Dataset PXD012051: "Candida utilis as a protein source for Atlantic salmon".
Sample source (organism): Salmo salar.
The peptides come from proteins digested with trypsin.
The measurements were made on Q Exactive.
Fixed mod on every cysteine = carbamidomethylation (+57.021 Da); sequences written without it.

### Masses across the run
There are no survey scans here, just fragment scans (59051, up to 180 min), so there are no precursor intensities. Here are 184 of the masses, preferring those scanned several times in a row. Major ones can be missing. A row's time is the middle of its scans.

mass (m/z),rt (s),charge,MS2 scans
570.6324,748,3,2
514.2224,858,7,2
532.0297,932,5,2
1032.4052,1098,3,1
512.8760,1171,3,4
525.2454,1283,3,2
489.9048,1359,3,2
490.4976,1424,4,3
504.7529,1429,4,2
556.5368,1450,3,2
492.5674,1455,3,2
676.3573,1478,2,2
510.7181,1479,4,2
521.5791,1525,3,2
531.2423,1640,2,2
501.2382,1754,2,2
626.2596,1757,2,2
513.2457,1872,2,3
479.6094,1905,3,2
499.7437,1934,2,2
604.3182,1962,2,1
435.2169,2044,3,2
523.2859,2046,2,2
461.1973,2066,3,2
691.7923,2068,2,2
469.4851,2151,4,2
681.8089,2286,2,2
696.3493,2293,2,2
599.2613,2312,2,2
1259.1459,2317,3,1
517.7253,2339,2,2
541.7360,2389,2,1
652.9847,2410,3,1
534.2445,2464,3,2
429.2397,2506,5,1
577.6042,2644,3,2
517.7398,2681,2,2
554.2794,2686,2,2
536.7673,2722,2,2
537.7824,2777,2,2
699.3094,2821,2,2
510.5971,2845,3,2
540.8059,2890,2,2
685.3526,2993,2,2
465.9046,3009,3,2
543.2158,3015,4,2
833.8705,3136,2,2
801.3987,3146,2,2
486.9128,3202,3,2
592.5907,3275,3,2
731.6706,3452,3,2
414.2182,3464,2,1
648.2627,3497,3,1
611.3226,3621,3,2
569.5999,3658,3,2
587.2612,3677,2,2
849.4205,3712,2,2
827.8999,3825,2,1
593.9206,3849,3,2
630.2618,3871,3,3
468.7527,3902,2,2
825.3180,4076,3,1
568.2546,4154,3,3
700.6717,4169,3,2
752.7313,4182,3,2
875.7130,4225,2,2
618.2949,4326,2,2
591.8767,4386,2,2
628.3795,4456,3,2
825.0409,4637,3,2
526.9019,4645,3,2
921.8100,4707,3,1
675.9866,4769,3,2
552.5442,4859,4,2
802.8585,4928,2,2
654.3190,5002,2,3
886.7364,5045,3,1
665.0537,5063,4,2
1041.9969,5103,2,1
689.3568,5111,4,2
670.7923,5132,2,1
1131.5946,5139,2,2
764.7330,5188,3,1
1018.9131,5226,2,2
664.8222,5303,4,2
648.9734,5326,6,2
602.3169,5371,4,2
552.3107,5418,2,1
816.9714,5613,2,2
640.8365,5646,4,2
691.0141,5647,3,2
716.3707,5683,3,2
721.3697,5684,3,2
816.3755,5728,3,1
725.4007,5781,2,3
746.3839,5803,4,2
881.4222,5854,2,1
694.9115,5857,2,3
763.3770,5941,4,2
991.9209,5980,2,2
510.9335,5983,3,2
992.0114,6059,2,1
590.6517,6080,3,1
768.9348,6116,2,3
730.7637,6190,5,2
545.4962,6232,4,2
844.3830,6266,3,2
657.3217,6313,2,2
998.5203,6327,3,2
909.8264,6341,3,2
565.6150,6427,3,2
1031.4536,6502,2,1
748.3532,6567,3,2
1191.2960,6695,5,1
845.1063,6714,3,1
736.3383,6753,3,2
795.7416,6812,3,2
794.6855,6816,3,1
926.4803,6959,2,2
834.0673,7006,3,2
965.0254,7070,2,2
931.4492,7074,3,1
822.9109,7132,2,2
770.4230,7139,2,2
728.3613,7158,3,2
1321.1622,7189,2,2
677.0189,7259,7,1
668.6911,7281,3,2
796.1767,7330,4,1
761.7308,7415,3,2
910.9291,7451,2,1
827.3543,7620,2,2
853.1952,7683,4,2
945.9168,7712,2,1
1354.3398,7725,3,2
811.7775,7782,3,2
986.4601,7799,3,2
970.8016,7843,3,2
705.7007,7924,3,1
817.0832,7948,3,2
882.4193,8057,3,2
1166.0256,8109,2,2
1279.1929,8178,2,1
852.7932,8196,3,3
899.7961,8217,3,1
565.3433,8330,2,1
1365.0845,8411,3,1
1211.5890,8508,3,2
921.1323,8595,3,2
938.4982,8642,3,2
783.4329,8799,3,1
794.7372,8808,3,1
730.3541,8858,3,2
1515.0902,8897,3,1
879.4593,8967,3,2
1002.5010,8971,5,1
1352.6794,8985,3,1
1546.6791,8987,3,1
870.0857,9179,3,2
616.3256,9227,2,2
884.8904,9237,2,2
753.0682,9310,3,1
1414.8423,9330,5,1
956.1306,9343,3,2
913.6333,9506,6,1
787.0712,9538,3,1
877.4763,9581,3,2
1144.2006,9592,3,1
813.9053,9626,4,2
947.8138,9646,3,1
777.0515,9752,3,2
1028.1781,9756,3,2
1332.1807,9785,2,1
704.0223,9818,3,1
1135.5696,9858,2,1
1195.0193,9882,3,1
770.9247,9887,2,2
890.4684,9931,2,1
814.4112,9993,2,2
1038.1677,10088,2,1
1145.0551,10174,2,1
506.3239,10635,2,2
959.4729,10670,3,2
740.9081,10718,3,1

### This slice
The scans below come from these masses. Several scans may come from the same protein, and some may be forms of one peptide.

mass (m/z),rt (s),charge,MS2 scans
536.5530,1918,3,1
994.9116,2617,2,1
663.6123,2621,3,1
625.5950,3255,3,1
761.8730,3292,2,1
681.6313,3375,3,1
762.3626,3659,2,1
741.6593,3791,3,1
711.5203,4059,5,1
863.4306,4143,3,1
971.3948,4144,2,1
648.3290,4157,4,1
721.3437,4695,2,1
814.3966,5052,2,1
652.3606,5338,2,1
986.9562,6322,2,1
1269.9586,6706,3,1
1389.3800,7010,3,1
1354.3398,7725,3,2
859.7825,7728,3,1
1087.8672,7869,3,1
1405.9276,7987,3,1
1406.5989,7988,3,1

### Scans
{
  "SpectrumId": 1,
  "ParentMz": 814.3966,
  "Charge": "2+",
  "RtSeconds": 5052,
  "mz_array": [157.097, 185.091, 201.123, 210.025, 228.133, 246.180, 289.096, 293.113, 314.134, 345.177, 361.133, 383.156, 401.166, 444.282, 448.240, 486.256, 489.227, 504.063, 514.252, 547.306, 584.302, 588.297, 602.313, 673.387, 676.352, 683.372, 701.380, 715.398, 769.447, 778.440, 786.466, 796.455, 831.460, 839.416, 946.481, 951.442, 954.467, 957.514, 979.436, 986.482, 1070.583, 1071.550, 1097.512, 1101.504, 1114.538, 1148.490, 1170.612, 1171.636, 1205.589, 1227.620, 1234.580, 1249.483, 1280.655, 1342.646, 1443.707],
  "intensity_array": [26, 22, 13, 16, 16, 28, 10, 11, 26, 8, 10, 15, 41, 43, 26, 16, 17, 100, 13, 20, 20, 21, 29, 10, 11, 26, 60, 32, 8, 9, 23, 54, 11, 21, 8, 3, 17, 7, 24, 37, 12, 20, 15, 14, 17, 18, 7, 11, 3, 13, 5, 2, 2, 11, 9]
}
Best hit: SPTDLQFYEVSDVK
Match probability: 0.99
Source protein: a variant or close relative of Fibronectin (LOC100380696, A0ABM3D8R4)
Annotation: a2 (157.097) | b2 (185.091) | y2 (246.180) | internal PTD (314.134) | b4-H2O (383.156) | b4 (401.166) | y4 (448.240) | a5 (486.256) | b5 (514.252) | y5 (547.306) | y6 (676.352) | y7 (839.416) | y8 (986.482) | y9-NH3 (1097.512) | y9 (1114.538) | y10 (1227.620) | y11 (1342.646) | y12 (1443.707)

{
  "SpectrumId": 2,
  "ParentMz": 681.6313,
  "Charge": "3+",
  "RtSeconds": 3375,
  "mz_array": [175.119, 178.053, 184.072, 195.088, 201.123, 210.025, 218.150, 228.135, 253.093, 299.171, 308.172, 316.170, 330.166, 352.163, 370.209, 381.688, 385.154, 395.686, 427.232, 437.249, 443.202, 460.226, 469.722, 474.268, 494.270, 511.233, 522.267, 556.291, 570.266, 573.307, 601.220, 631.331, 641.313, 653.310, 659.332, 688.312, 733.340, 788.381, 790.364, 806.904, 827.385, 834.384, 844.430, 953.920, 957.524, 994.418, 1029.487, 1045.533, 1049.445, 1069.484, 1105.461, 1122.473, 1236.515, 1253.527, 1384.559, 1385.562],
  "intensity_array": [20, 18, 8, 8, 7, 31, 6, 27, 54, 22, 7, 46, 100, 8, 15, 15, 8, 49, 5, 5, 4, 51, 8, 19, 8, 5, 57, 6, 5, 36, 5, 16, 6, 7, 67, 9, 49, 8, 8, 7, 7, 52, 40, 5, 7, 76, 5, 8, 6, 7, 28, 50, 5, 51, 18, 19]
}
Best hit: HDVLGHMMQCTCLGNNR
Match probability: 0.99
Source protein: a variant or close relative of Fibronectin (LOC100380696, A0ABM3D8R4)
Annotation: y1 (175.119) | internal GH (195.088) | b2 (253.093) | internal LGH (308.172) | b6(2+) (330.166) | b3 (352.163) | b7(2+) (395.686) | y4-NH3 (443.202) | y4 (460.226) | a5 (494.270) | b5 (522.267) | y5 (573.307) | b6-H2O (641.313) | y6 (733.340) | b7 (790.364) | y7 (834.384) | y8 (994.418) | y9 (1122.473) | y10 (1253.527) | y11 (1384.559) | y11 isotope (1385.562)

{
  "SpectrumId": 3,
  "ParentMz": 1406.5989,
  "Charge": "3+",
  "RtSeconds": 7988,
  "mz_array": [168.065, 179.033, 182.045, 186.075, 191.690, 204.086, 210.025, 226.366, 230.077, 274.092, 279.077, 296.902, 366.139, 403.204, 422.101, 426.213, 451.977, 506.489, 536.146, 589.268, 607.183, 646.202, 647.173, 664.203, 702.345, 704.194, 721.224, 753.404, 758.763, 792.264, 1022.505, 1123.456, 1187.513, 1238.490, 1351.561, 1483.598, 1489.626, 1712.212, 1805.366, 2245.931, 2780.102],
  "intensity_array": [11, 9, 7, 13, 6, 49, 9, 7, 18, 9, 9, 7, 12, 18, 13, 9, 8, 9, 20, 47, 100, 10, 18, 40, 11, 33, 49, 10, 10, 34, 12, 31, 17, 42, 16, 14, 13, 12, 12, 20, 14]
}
Best hit: CYDNAGGASYVVGQTWEKPYQGWMMVDCTCLGEGNGR selected as M+1
Match probability: 0.60
Source protein: a variant or close relative of Fibronectin (LOC100380696, A0ABM3D8R4), if the peptide is right
Annotation: internal DN (230.077) | y4 (403.204) | b4-NH3 (536.146) | y6 (589.268) | b5-NH3 (607.183) | b6-NH3 (664.203) | y7 (702.345) | b7-NH3 (721.224) | b8-NH3 (792.264) | y10 (1123.456) | y11 (1238.490)

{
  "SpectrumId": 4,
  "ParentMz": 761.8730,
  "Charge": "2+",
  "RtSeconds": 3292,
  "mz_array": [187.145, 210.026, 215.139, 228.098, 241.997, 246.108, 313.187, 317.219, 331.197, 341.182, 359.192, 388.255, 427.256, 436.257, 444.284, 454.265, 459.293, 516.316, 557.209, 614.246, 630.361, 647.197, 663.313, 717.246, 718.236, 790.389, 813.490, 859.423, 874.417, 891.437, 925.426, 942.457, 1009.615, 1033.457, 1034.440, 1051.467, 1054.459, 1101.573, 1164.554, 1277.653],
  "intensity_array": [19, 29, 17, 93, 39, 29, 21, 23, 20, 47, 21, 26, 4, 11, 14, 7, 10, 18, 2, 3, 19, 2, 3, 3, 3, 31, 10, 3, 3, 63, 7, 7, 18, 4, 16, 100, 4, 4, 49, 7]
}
Best hit: GSTLLCTCNGAAGIK
Match probability: 0.99
Source protein: Fibronectin (LOC100380696, A0ABM3D8R4)
Annotation: internal TL-CO (187.145) | internal TL (215.139) | b3-H2O (228.098) | b3 (246.108) | internal AAGI (313.187) | y3 (317.219) | a4 (331.197) | b4-H2O (341.182) | b4 (359.192) | y4 (388.255) | b5-H2O (454.265) | y5 (459.293) | y6 (516.316) | y7 (630.361) | y8 (790.389) | y9-NH3 (874.417) | y9 (891.437) | y10-H2O (1033.457) | y10-NH3 (1034.440) | y10 (1051.467) | y11 (1164.554)

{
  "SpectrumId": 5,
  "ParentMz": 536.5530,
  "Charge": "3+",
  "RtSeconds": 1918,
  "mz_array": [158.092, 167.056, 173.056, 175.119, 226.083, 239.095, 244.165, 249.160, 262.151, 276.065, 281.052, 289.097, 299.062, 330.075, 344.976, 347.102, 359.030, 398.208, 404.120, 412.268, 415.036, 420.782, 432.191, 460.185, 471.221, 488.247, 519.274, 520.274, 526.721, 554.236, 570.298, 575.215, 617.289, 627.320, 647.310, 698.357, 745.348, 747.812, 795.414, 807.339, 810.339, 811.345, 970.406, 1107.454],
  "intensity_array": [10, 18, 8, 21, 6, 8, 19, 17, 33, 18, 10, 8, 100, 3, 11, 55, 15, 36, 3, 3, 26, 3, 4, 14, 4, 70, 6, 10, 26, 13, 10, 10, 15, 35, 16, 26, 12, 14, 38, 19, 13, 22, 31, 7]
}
Best hit: CDAIDQCQEPESR
Match probability: 0.99
Source protein: Fibronectin (LOC100380696, A0ABM3D8R4)
Annotation: y1-NH3 (158.092) | y1 (175.119) | y2 (262.151) | b2 (276.065) | b3 (347.102) | a4 (432.191) | b4 (460.185) | y4-NH3 (471.221) | y4 (488.247) | b5 (575.215) | y5 (617.289) | y6 (745.348)

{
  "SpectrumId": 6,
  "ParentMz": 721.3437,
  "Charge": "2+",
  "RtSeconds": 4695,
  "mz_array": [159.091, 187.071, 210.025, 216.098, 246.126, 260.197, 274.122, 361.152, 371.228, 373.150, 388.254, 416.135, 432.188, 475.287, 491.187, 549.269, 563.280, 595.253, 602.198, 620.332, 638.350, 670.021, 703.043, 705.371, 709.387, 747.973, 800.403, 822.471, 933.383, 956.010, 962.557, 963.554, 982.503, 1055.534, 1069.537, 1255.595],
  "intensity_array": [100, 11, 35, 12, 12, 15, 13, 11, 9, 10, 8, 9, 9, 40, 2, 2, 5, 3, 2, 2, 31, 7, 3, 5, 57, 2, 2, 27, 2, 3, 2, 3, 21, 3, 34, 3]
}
Best hit: GEWSCIAYSQLK
Match probability: 0.99
Source protein: Fibronectin (LOC100380696, A0ABM3D8R4)
Annotation: imm(W) (159.091) | b2 (187.071) | internal SQ (216.098) | internal CI-CO (246.126) | y2 (260.197) | internal CI (274.122) | internal SCI (361.152) | y3-NH3 (371.228) | b3 (373.150) | y3 (388.254) | internal SCIA (432.188) | y4 (475.287) | b5-H2O (602.198) | y5 (638.350) | y6 (709.387) | y7 (822.471) | y8 (982.503) | y9 (1069.537)

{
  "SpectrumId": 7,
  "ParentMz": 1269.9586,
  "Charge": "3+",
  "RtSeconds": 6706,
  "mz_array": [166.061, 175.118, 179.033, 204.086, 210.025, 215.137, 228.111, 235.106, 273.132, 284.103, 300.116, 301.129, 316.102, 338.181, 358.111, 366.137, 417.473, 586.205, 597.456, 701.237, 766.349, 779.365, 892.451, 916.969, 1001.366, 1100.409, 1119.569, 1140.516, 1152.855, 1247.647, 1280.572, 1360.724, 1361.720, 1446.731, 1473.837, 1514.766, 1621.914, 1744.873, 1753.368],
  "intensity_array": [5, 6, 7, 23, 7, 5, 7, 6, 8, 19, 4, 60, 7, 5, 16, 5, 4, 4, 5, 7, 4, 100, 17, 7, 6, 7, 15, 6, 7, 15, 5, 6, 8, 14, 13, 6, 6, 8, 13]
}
Best hit: YHPGSNDDDVKELNVGGATNTFLLQNLLPNTEYR selected as M+3
Match probability: 0.65
Other possibilities: YHPGSNDDDVKELNVGGATN(+0.98)TFLLQNLLPNTEYR selected as M+2 (0.10); YHPGSNDDDVKELN(+0.98)VGGATNTFLLQNLLPNTEYR selected as M+2 (0.10)
Source protein: Fibronectin (LOC100380696, A0ABM3D8R4)
Annotation, assuming the first: y1 (175.118) | a2 (273.132) | b2 (301.129) | y2 (338.181) | internal PGSNDD (586.205) | y6 (779.365) | y7 (892.451) | b9 (1001.366) | b10 (1100.409) | y9 (1119.569) | y10 (1247.647) | y11 (1360.724) | y11 isotope (1361.720)

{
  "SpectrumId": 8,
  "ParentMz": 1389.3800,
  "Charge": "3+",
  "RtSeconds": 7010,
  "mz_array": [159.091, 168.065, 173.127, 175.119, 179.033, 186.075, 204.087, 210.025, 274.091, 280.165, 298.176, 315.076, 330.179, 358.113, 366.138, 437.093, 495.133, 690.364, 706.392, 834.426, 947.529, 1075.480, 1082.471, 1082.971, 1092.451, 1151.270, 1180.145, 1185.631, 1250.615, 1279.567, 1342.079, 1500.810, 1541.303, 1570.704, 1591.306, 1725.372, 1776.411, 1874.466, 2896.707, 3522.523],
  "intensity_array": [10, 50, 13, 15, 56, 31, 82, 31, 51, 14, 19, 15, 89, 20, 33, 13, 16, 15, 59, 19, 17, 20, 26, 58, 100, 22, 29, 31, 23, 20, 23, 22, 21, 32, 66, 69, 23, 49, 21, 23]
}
Best hit: VTFAPVTPGDTPQRPLQLPMTAN(+0.98)AYAEITHLQPGTLYR
Match probability: 0.35
Other possibilities: VTFAPVTPGDTPQ(+0.98)RPLQLPMTANAYAEITHLQPGTLYR (0.10); VTFAPVTPGDTPQRPLQ(+0.98)LPMTANAYAEITHLQPGTLYR (0.10)
Source protein: Fibronectin (LOC100380696, A0ABM3D8R4), if the peptide is right
Annotation, assuming the first: a2 (173.127) | y1 (175.119) | internal PVT-H2O (280.165) | internal PVT (298.176) | b3-H2O (330.179) | y6 (706.392) | y8 (947.529) | y10 (1185.631) | y28(2+) (1591.306) | y32(2+) (1776.411) | y34(2+) (1874.466)

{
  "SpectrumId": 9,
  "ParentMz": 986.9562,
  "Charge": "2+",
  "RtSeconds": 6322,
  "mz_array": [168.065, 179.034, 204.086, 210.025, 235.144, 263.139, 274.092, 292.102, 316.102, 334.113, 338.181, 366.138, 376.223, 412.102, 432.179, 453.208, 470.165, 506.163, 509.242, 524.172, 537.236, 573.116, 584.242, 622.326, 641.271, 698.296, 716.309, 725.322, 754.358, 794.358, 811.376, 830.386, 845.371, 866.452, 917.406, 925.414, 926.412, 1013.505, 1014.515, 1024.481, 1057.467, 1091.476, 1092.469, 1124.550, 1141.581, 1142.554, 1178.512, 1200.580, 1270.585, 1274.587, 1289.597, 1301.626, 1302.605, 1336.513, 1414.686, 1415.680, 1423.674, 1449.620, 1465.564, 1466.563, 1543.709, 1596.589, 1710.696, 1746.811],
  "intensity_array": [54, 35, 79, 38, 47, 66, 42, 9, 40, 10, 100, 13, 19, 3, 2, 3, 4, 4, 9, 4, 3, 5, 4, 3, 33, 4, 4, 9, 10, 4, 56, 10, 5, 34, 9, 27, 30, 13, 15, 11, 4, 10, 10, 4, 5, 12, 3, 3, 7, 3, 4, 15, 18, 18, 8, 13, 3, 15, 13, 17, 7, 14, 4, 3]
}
Best hit: GGNSNGALCQ(+0.98)FPFLYNGR
Match probability: 0.60
Source protein: Fibronectin (LOC100380696, A0ABM3D8R4), if the peptide is right
Annotation: b6-NH3 (470.165) | y4 (509.242) | y5 (622.326) | y7 (866.452) | y8 (1013.505) | y8 isotope (1014.515) | y9 (1142.554) | y10 (1302.605) | y11 (1415.680) | y13 (1543.709)

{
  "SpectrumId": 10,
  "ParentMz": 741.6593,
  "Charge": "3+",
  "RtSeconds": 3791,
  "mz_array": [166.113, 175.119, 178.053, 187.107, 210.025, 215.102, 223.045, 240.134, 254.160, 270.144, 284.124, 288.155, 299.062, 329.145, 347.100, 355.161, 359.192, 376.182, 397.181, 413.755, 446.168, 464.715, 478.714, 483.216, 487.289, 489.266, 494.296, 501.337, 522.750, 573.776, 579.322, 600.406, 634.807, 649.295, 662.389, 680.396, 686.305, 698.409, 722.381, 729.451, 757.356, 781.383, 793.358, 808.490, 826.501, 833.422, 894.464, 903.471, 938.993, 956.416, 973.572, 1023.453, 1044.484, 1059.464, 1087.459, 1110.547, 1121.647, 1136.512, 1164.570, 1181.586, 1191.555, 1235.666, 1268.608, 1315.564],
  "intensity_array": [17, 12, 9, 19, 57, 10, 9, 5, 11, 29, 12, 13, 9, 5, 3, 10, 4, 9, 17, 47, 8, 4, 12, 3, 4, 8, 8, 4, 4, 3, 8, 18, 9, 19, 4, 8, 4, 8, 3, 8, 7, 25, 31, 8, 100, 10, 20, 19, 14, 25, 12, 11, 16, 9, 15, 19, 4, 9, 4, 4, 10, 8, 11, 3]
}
Best hit: RPHETGDYMLDCVCLGN(+0.98)GK
Match probability: 0.65
Source protein: Fibronectin (LOC100380696, A0ABM3D8R4), if the peptide is right
Annotation: y2-NH3 (187.107) | b2 (254.160) | y4 (376.182) | b7(2+) (397.181) | internal CLGN(+0.98) (446.168) | b8(2+) (478.714) | y5 (489.266) | y6 (649.295) | b7 (793.358) | b8 (956.416) | a9 (1059.464) | b9 (1087.459) | y10 (1136.512) | b11 (1315.564)

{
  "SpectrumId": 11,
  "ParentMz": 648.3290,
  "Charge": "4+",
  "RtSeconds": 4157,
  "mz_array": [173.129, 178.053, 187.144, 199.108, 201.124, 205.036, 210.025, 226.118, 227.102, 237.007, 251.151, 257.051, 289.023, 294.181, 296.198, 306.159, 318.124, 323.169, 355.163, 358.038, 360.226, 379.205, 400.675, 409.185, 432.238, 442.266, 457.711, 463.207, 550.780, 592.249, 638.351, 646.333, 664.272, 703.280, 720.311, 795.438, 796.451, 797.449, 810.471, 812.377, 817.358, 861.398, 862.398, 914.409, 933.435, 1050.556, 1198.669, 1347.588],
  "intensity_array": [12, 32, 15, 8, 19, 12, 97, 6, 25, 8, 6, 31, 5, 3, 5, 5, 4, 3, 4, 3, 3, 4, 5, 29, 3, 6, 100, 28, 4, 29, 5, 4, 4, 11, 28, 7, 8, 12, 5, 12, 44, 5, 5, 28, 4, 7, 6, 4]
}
Best hit: VTIQTELHQPSTLPEPPQEGACR selected as M+2
Match probability: 0.90
Source protein: a variant or close relative of Fibronectin (LOC100380696, A0ABM3D8R4)
Annotation: a2 (173.129) | internal PE-CO (199.108) | b2 (201.124) | internal QP (226.118) | internal PE (227.102) | internal LH (251.151) | b3-H2O (296.198) | y2-NH3 (318.124) | internal PPQ (323.169) | internal PQE (355.163) | y7-NH3(2+) (400.675) | y7(2+) (409.185) | b4 (442.266) | y8(2+) (457.711) | y4 (463.207) | y5 (592.249) | y6-NH3 (703.280) | y6 (720.311) | y7 (817.358) | y8 (914.409) | b9 (1050.556)

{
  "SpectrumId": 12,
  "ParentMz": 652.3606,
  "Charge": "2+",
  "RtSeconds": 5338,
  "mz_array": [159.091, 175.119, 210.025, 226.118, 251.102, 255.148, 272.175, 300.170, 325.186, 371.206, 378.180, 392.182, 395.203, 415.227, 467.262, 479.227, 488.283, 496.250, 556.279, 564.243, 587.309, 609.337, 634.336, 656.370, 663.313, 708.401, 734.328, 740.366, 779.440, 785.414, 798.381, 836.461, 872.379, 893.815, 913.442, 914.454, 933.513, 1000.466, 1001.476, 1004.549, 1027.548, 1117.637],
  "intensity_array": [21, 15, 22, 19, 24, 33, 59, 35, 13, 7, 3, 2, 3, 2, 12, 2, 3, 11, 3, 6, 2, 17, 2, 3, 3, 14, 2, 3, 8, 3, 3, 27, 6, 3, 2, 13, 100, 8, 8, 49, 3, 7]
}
Best hit: WLAPGAVITGYR
Match probability: 0.99
Source protein: a variant or close relative of Fibronectin (LOC100380696, A0ABM3D8R4)
Annotation: imm(W) (159.091) | y1 (175.119) | internal APG (226.118) | a2 (272.175) | b2 (300.170) | internal PGAV (325.186) | b3 (371.206) | y3-NH3 (378.180) | y3 (395.203) | y9(2+) (467.262) | y4-NH3 (479.227) | y4 (496.250) | y5 (609.337) | y6 (708.401) | y7 (779.440) | y8 (836.461) | y9 (933.513) | y10 (1004.549) | y11 (1117.637)

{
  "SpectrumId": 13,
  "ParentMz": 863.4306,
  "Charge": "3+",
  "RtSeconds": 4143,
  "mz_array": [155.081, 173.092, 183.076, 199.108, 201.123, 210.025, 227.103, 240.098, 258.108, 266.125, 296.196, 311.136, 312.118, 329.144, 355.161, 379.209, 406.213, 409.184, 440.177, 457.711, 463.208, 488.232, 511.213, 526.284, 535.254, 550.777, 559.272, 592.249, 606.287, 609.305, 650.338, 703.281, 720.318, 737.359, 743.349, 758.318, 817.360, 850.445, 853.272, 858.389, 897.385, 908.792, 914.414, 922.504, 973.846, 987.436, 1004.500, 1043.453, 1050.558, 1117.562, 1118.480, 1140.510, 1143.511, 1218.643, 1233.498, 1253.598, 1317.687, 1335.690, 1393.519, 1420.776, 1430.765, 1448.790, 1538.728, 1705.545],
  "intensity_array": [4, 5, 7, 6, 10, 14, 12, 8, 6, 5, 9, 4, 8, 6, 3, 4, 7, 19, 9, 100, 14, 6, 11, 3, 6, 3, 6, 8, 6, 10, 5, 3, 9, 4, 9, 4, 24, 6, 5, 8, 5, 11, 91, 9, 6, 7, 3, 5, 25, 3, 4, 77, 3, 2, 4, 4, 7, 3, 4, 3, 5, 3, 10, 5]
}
Best hit: VTIQTELHQPSTLPEPPQEGACR
Match probability: 0.99
Source protein: a variant or close relative of Fibronectin (LOC100380696, A0ABM3D8R4)
Annotation: internal PE-CO (199.108) | b2 (201.123) | internal PE (227.103) | internal QE-H2O (240.098) | internal QE (258.108) | internal HQ (266.125) | b3-H2O (296.196) | internal PQE (355.161) | internal LHQ (379.209) | y7(2+) (409.184) | y8(2+) (457.711) | y4 (463.208) | b5-NH3 (526.284) | y5 (592.249) | y6-NH3 (703.281) | y7 (817.360) | y8-NH3 (897.385) | y8 (914.414) | b8 (922.504) | y9 (1043.453) | b9 (1050.558) | y10 (1140.510) | y11 (1253.598) | b12-H2O (1317.687) | b12 (1335.690) | b13-H2O (1430.765) | y14 (1538.728)

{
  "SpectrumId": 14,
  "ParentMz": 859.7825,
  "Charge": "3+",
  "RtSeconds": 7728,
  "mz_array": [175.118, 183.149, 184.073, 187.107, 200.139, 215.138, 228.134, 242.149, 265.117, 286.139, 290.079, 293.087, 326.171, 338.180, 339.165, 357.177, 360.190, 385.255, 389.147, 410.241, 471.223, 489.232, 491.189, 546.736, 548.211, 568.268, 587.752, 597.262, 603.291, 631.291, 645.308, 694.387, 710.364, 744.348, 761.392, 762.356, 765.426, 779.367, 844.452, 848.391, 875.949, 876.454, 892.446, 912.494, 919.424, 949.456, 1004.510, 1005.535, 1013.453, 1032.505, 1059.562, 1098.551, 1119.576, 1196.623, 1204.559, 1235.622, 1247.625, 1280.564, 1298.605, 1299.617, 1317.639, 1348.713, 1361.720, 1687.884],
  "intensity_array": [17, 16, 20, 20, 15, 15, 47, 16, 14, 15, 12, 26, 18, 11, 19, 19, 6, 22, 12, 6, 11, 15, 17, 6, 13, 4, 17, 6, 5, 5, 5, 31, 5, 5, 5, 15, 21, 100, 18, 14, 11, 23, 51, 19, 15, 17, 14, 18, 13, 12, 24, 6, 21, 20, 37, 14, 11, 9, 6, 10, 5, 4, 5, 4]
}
Best hit: ELNVGGATNTFLLQNLLPNTEYR
Match probability: 0.90
Source protein: Fibronectin (LOC100380696, A0ABM3D8R4)
Annotation: y1 (175.118) | a2 (215.138) | y2 (338.180) | b3-H2O (339.165) | b3 (357.177) | y4 (568.268) | y6 (779.367) | y7 (892.446) | y17(2+) (1004.510) | y8 (1005.535) | y9 (1119.576) | y10 (1247.625)

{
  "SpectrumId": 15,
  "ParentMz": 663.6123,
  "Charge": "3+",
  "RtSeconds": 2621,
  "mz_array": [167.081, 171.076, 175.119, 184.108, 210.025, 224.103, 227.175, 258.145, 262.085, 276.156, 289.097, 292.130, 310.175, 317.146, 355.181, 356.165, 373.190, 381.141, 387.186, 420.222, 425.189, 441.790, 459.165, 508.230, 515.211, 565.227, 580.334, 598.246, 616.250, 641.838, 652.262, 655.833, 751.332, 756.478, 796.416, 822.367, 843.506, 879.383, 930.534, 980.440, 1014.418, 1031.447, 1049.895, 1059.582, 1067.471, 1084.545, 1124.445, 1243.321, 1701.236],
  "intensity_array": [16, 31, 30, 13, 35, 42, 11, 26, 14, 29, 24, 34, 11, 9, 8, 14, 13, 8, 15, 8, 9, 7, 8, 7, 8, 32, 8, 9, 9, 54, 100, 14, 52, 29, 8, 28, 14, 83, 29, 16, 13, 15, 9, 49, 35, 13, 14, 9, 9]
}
Best hit: QMLCTCQSTGAVSCEEK
Match probability: 0.99
Source protein: Fibronectin (LOC100380696, A0ABM3D8R4)
Annotation: y2-H2O (258.145) | internal CT (262.085) | y2 (276.156) | internal CQ (289.097) | internal QST (317.146) | b3-H2O (355.181) | b3-NH3 (356.165) | b3 (373.190) | y3-H2O (387.186) | b4-H2O (515.211) | y4 (565.227) | b5-H2O (616.250) | y5 (652.262) | y6 (751.332) | y7 (822.367) | y8 (879.383) | y9 (980.440) | y10 (1067.471)

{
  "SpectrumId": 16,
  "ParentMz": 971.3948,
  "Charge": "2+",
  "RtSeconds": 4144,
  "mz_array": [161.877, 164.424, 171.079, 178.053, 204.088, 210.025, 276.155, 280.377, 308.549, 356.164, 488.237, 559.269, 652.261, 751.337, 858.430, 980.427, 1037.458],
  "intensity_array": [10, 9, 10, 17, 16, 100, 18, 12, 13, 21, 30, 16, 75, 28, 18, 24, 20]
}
Best hit: (-17.03)-QMLCTCQGTGAVSCEEK
Match probability: 0.90
Source protein: a variant or close relative of Fibronectin (LOC100380696, A0ABM3D8R4)
Annotation: y2 (276.155) | b3 (356.164) | y5 (652.261) | y6 (751.337) | y9 (980.427) | y10 (1037.458)

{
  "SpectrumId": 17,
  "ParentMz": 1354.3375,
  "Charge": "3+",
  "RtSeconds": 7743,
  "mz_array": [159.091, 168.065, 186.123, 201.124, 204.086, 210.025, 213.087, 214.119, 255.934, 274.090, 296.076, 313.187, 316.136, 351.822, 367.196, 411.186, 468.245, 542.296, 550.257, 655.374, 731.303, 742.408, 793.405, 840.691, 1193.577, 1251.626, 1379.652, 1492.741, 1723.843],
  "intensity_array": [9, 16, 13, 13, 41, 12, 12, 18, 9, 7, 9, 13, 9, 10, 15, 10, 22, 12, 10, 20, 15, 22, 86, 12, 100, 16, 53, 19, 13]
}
Best hit: NVVTQLSPPTDLSTQSNADTGELTVLWGGANTPDITGYK
Match probability: 0.90
Source protein: Fibronectin (LOC100380696, A0ABM3D8R4)
Annotation: imm(W) (159.091) | a2 (186.123) | internal VT (201.124) | internal PD (213.087) | b2 (214.119) | b3 (313.187) | y3 (367.196) | internal PPTD (411.186) | y4 (468.245) | b5 (542.296) | b6 (655.374) | b7 (742.408) | y7 (793.405) | y12 (1193.577) | y13 (1379.652) | y14 (1492.741)

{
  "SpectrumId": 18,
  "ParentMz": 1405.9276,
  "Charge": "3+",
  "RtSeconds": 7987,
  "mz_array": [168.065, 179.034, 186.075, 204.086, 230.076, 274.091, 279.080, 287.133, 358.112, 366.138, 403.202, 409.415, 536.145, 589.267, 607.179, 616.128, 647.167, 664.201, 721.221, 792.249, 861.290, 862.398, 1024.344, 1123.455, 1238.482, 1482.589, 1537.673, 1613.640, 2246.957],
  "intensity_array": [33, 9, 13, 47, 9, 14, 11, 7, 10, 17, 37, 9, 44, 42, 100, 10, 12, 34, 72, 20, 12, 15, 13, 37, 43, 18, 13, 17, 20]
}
Best hit: CYDN(-17.03)AGGASYVVGQTWEKPYQGWM(+15.99)MVDCTCLGEGNGR
Match probability: 0.20
Other possibilities: CYDN(-17.03)AGGASYVVGQTWEKPYQGWMM(+15.99)VDCTCLGEGNGR (0.15)
Source protein: a variant or close relative of Fibronectin (LOC100380696, A0ABM3D8R4), if the peptide is right
Annotation, assuming the first: internal M(+15.99)M (279.080) | internal GQT (287.133) | y4 (403.202) | b4 (536.145) | y6 (589.267) | b5 (607.179) | b6-NH3 (647.167) | b6 (664.201) | b7 (721.221) | b8 (792.249) | b10-H2O (1024.344) | y10 (1123.455) | y11 (1238.482)

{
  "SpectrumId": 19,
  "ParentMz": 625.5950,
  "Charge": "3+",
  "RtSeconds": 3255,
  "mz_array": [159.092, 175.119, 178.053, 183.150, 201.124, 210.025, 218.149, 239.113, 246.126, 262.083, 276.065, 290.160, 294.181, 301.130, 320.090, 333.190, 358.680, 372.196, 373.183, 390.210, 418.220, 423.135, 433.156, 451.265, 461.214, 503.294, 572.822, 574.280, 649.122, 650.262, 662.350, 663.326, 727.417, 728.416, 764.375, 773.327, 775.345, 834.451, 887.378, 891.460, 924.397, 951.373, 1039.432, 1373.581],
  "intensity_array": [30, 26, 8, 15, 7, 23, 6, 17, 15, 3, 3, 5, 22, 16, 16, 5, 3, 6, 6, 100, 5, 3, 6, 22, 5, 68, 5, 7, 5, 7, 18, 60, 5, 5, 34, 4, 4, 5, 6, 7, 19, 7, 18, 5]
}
Best hit: AKDGMM(+15.99)WDCTCIGSAR
Match probability: 0.50
Other possibilities: AKDGM(+15.99)MWDCTCIGSAR (0.50)
Source protein: Fibronectin (LOC100380696, A0ABM3D8R4)
Annotation, assuming the first: imm(W) (159.092) | y1 (175.119) | internal DC (276.065) | y3 (333.190) | y4-H2O (372.196) | y4-NH3 (373.183) | y4 (390.210) | y5 (503.294) | b6 (650.262) | y6 (663.326) | y7 (764.375) | b8-CH4SO (887.378) | y8 (924.397) | b8 (951.373) | y9 (1039.432)

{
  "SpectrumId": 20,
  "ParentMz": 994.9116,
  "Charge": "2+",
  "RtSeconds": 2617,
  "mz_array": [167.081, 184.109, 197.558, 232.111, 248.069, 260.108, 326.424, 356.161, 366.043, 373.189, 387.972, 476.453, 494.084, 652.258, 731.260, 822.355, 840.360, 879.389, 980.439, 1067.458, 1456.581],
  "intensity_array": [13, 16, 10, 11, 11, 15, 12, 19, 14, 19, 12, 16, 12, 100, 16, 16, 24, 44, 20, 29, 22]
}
Same neutral mass as scan 15, in a different charge state and at about the same time. Recurring here: that scan's b3, y5, y7, y8, y9 and y10.
Best hit: QMLCTCQSTGAVSCEEK
Match probability: 0.99
Source protein: Fibronectin (LOC100380696, A0ABM3D8R4)
Annotation: a2 (232.111) | internal SC (248.069) | b2 (260.108) | b3-NH3 (356.161) | b3 (373.189) | y5 (652.258) | y7 (822.355) | y8 (879.389) | y9 (980.439) | y10 (1067.458) | y13 (1456.581)

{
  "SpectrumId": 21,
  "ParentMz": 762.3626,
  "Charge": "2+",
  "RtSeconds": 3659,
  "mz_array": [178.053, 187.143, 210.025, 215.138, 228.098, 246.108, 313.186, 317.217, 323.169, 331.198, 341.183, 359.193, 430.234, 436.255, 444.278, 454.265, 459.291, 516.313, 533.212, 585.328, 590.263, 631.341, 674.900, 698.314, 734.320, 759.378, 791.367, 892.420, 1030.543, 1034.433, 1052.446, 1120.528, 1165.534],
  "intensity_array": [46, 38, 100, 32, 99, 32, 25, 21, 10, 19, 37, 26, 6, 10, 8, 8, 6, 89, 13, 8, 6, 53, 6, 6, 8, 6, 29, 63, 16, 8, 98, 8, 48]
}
Compared with scan 4, this peptide measures about 0.98 Da heavier. The peaks in common include that scan's b3, b4, y3, y5 and y6. Shifted by that mass: scan 4's y7 to 631.341, y8 to 791.367, y9 to 892.420, y10 to 1052.446, y11 to 1165.534.
Best hit: GSTLLCTCN(+0.98)GAAGIK
Match probability: 0.99
Source protein: Fibronectin (LOC100380696, A0ABM3D8R4)
Annotation: internal TL-CO (187.143) | internal TL (215.138) | b3-H2O (228.098) | b3 (246.108) | internal AAGI (313.186) | y3 (317.217) | a4 (331.198) | b4-H2O (341.183) | b4 (359.193) | b5-H2O (454.265) | y5 (459.291) | y6 (516.313) | y7 (631.341) | y8 (791.367) | y9 (892.420) | y10-H2O (1034.433) | y10 (1052.446) | y11 (1165.534)

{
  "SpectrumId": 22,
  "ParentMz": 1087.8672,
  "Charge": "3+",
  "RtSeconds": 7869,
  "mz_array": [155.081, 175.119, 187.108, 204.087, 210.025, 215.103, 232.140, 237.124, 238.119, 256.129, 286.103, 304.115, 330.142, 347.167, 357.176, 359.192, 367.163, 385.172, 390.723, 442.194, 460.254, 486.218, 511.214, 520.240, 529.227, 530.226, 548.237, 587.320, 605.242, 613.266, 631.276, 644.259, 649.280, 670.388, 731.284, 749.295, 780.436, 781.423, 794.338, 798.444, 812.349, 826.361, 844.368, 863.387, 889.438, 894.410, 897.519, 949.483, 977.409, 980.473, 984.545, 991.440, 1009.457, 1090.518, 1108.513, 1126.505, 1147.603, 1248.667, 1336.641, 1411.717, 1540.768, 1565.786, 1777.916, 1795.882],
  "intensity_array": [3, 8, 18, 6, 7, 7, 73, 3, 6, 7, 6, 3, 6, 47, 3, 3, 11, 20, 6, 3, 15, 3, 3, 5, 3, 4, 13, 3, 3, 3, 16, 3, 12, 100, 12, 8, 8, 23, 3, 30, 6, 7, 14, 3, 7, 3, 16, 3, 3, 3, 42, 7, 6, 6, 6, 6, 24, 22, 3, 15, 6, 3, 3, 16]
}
Best hit: DVTSDSGSIFVSGLTPGTEYTYSVQPIIN(+0.98)GR
Match probability: 0.99
Source protein: Fibronectin (LOC100380696, A0ABM3D8R4)
Annotation: internal PG (155.081) | y1 (175.119) | a2 (187.108) | b2 (215.103) | y2 (232.140) | internal TPG-H2O (238.119) | internal TPG (256.129) | internal TSD-H2O (286.103) | internal TSD (304.115) | y3-NH3 (330.142) | y3 (347.167) | internal TPGT (357.176) | internal SGLT (359.192) | b4-H2O (385.172) | y4 (460.254) | internal PGTEY (548.237) | b6 (605.242) | b7-H2O (644.259) | internal PGTEYT (649.280) | y6 (670.388) | b8-H2O (731.284) | b8 (749.295) | y7-NH3 (781.423) | y7 (798.444) | b9-H2O (844.368) | y16-H2O(2+) (889.438) | y8 (897.519) | y9 (984.545) | b10-H2O (991.440) | b10 (1009.457) | b11-H2O (1090.518) | b11 (1108.513) | y10 (1147.603) | y11 (1248.667) | y12 (1411.717) | y13 (1540.768) | y16 (1795.882)

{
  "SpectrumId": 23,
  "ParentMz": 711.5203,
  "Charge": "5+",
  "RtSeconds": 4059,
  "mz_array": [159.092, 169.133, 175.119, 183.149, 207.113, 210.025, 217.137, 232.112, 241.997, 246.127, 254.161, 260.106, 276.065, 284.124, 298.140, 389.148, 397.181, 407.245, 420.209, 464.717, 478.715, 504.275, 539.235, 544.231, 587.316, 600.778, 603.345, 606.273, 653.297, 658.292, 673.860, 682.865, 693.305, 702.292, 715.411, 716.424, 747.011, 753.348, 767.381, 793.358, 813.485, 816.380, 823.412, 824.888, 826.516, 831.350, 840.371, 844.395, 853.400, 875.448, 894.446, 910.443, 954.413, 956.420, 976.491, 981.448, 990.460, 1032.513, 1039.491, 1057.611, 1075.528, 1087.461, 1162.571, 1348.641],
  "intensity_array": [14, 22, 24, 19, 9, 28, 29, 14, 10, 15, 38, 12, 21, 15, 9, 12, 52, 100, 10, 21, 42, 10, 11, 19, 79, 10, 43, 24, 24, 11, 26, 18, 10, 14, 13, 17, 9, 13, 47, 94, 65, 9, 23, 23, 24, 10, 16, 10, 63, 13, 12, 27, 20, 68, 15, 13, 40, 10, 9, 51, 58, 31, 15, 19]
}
Best hit: RPHETGDYMLDCVCLGN(+0.98)GKGEWTCKPVSER selected as M+1
Match probability: 0.90
Source protein: Fibronectin (LOC100380696, A0ABM3D8R4)
Annotation: imm(W) (159.092) | y1 (175.119) | internal CV-CO (232.112) | b2 (254.161) | internal CV (260.106) | internal DC (276.065) | internal LDC (389.148) | b7(2+) (397.181) | b8(2+) (478.715) | b9(2+) (544.231) | y5 (587.316) | b10(2+) (600.778) | b11(2+) (658.292) | y6 (715.411) | y13(2+) (767.381) | b7 (793.358) | y14-NH3(2+) (816.380) | y14(2+) (824.888) | y15-H2O(2+) (844.395) | y15(2+) (853.400) | y7 (875.448) | b8 (956.420) | y8 (976.491) | y17-NH3(2+) (981.448) | y18(2+) (1039.491) | b9 (1087.461) | y9 (1162.571) | y11 (1348.641)

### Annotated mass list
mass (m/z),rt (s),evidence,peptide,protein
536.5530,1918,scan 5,CDAIDQCQEPESR,Fibronectin (A0ABM3D8R4)
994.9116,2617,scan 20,QMLCTCQSTGAVSCEEK,Fibronectin (A0ABM3D8R4)
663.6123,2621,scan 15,QMLCTCQSTGAVSCEEK,Fibronectin (A0ABM3D8R4)
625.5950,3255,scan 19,AKDGMM(+15.99)WDCTCIGSAR (site uncertain),Fibronectin (A0ABM3D8R4)
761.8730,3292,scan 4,GSTLLCTCNGAAGIK,Fibronectin (A0ABM3D8R4)
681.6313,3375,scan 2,HDVLGHMMQCTCLGNNR,a variant or close relative of Fibronectin (A0ABM3D8R4)
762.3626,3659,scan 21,GSTLLCTCN(+0.98)GAAGIK,Fibronectin (A0ABM3D8R4)
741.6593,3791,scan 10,RPHETGDYMLDCVCLGN(+0.98)GK (uncertain),"Fibronectin (A0ABM3D8R4), if the peptide is right"
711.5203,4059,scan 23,RPHETGDYMLDCVCLGN(+0.98)GKGEWTCKPVSER selected as M+1,Fibronectin (A0ABM3D8R4)
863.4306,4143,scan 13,VTIQTELHQPSTLPEPPQEGACR,a variant or close relative of Fibronectin (A0ABM3D8R4)
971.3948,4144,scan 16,(-17.03)-QMLCTCQGTGAVSCEEK,a variant or close relative of Fibronectin (A0ABM3D8R4)
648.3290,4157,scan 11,VTIQTELHQPSTLPEPPQEGACR selected as M+2,a variant or close relative of Fibronectin (A0ABM3D8R4)
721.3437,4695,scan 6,GEWSCIAYSQLK,Fibronectin (A0ABM3D8R4)
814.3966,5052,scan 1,SPTDLQFYEVSDVK,a variant or close relative of Fibronectin (A0ABM3D8R4)
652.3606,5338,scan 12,WLAPGAVITGYR,a variant or close relative of Fibronectin (A0ABM3D8R4)
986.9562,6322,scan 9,GGNSNGALCQ(+0.98)FPFLYNGR (uncertain),"Fibronectin (A0ABM3D8R4), if the peptide is right"
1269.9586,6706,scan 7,YHPGSNDDDVKELNVGGATNTFLLQNLLPNTEYR selected as M+3 (uncertain),Fibronectin (A0ABM3D8R4)
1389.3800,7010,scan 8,VTFAPVTPGDTPQRPLQLPMTAN(+0.98)AYAEITHLQPGTLYR (only a guess),"Fibronectin (A0ABM3D8R4), if the peptide is right"
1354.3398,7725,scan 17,NVVTQLSPPTDLSTQSNADTGELTVLWGGANTPDITGYK,Fibronectin (A0ABM3D8R4)
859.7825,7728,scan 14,ELNVGGATNTFLLQNLLPNTEYR,Fibronectin (A0ABM3D8R4)
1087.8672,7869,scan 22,DVTSDSGSIFVSGLTPGTEYTYSVQPIIN(+0.98)GR,Fibronectin (A0ABM3D8R4)
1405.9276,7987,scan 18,CYDN(-17.03)AGGASYVVGQTWEKPYQGWM(+15.99)MVDCTCLGEGNGR (only a guess),"a variant or close relative of Fibronectin (A0ABM3D8R4), if the peptide is right"
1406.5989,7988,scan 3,CYDNAGGASYVVGQTWEKPYQGWMMVDCTCLGEGNGR selected as M+1 (uncertain),"a variant or close relative of Fibronectin (A0ABM3D8R4), if the peptide is right"

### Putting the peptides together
- Scans 1, 2, 4, 5, 6, 7, 11, 12, 13, 14, 15, 16, 17, 19, 20, 21, 22 and 23: 15 peptides of Fibronectin (LOC100380696, A0ABM3D8R4) or of its close relatives. Scans 3, 8, 9, 10 and 18 may belong here too.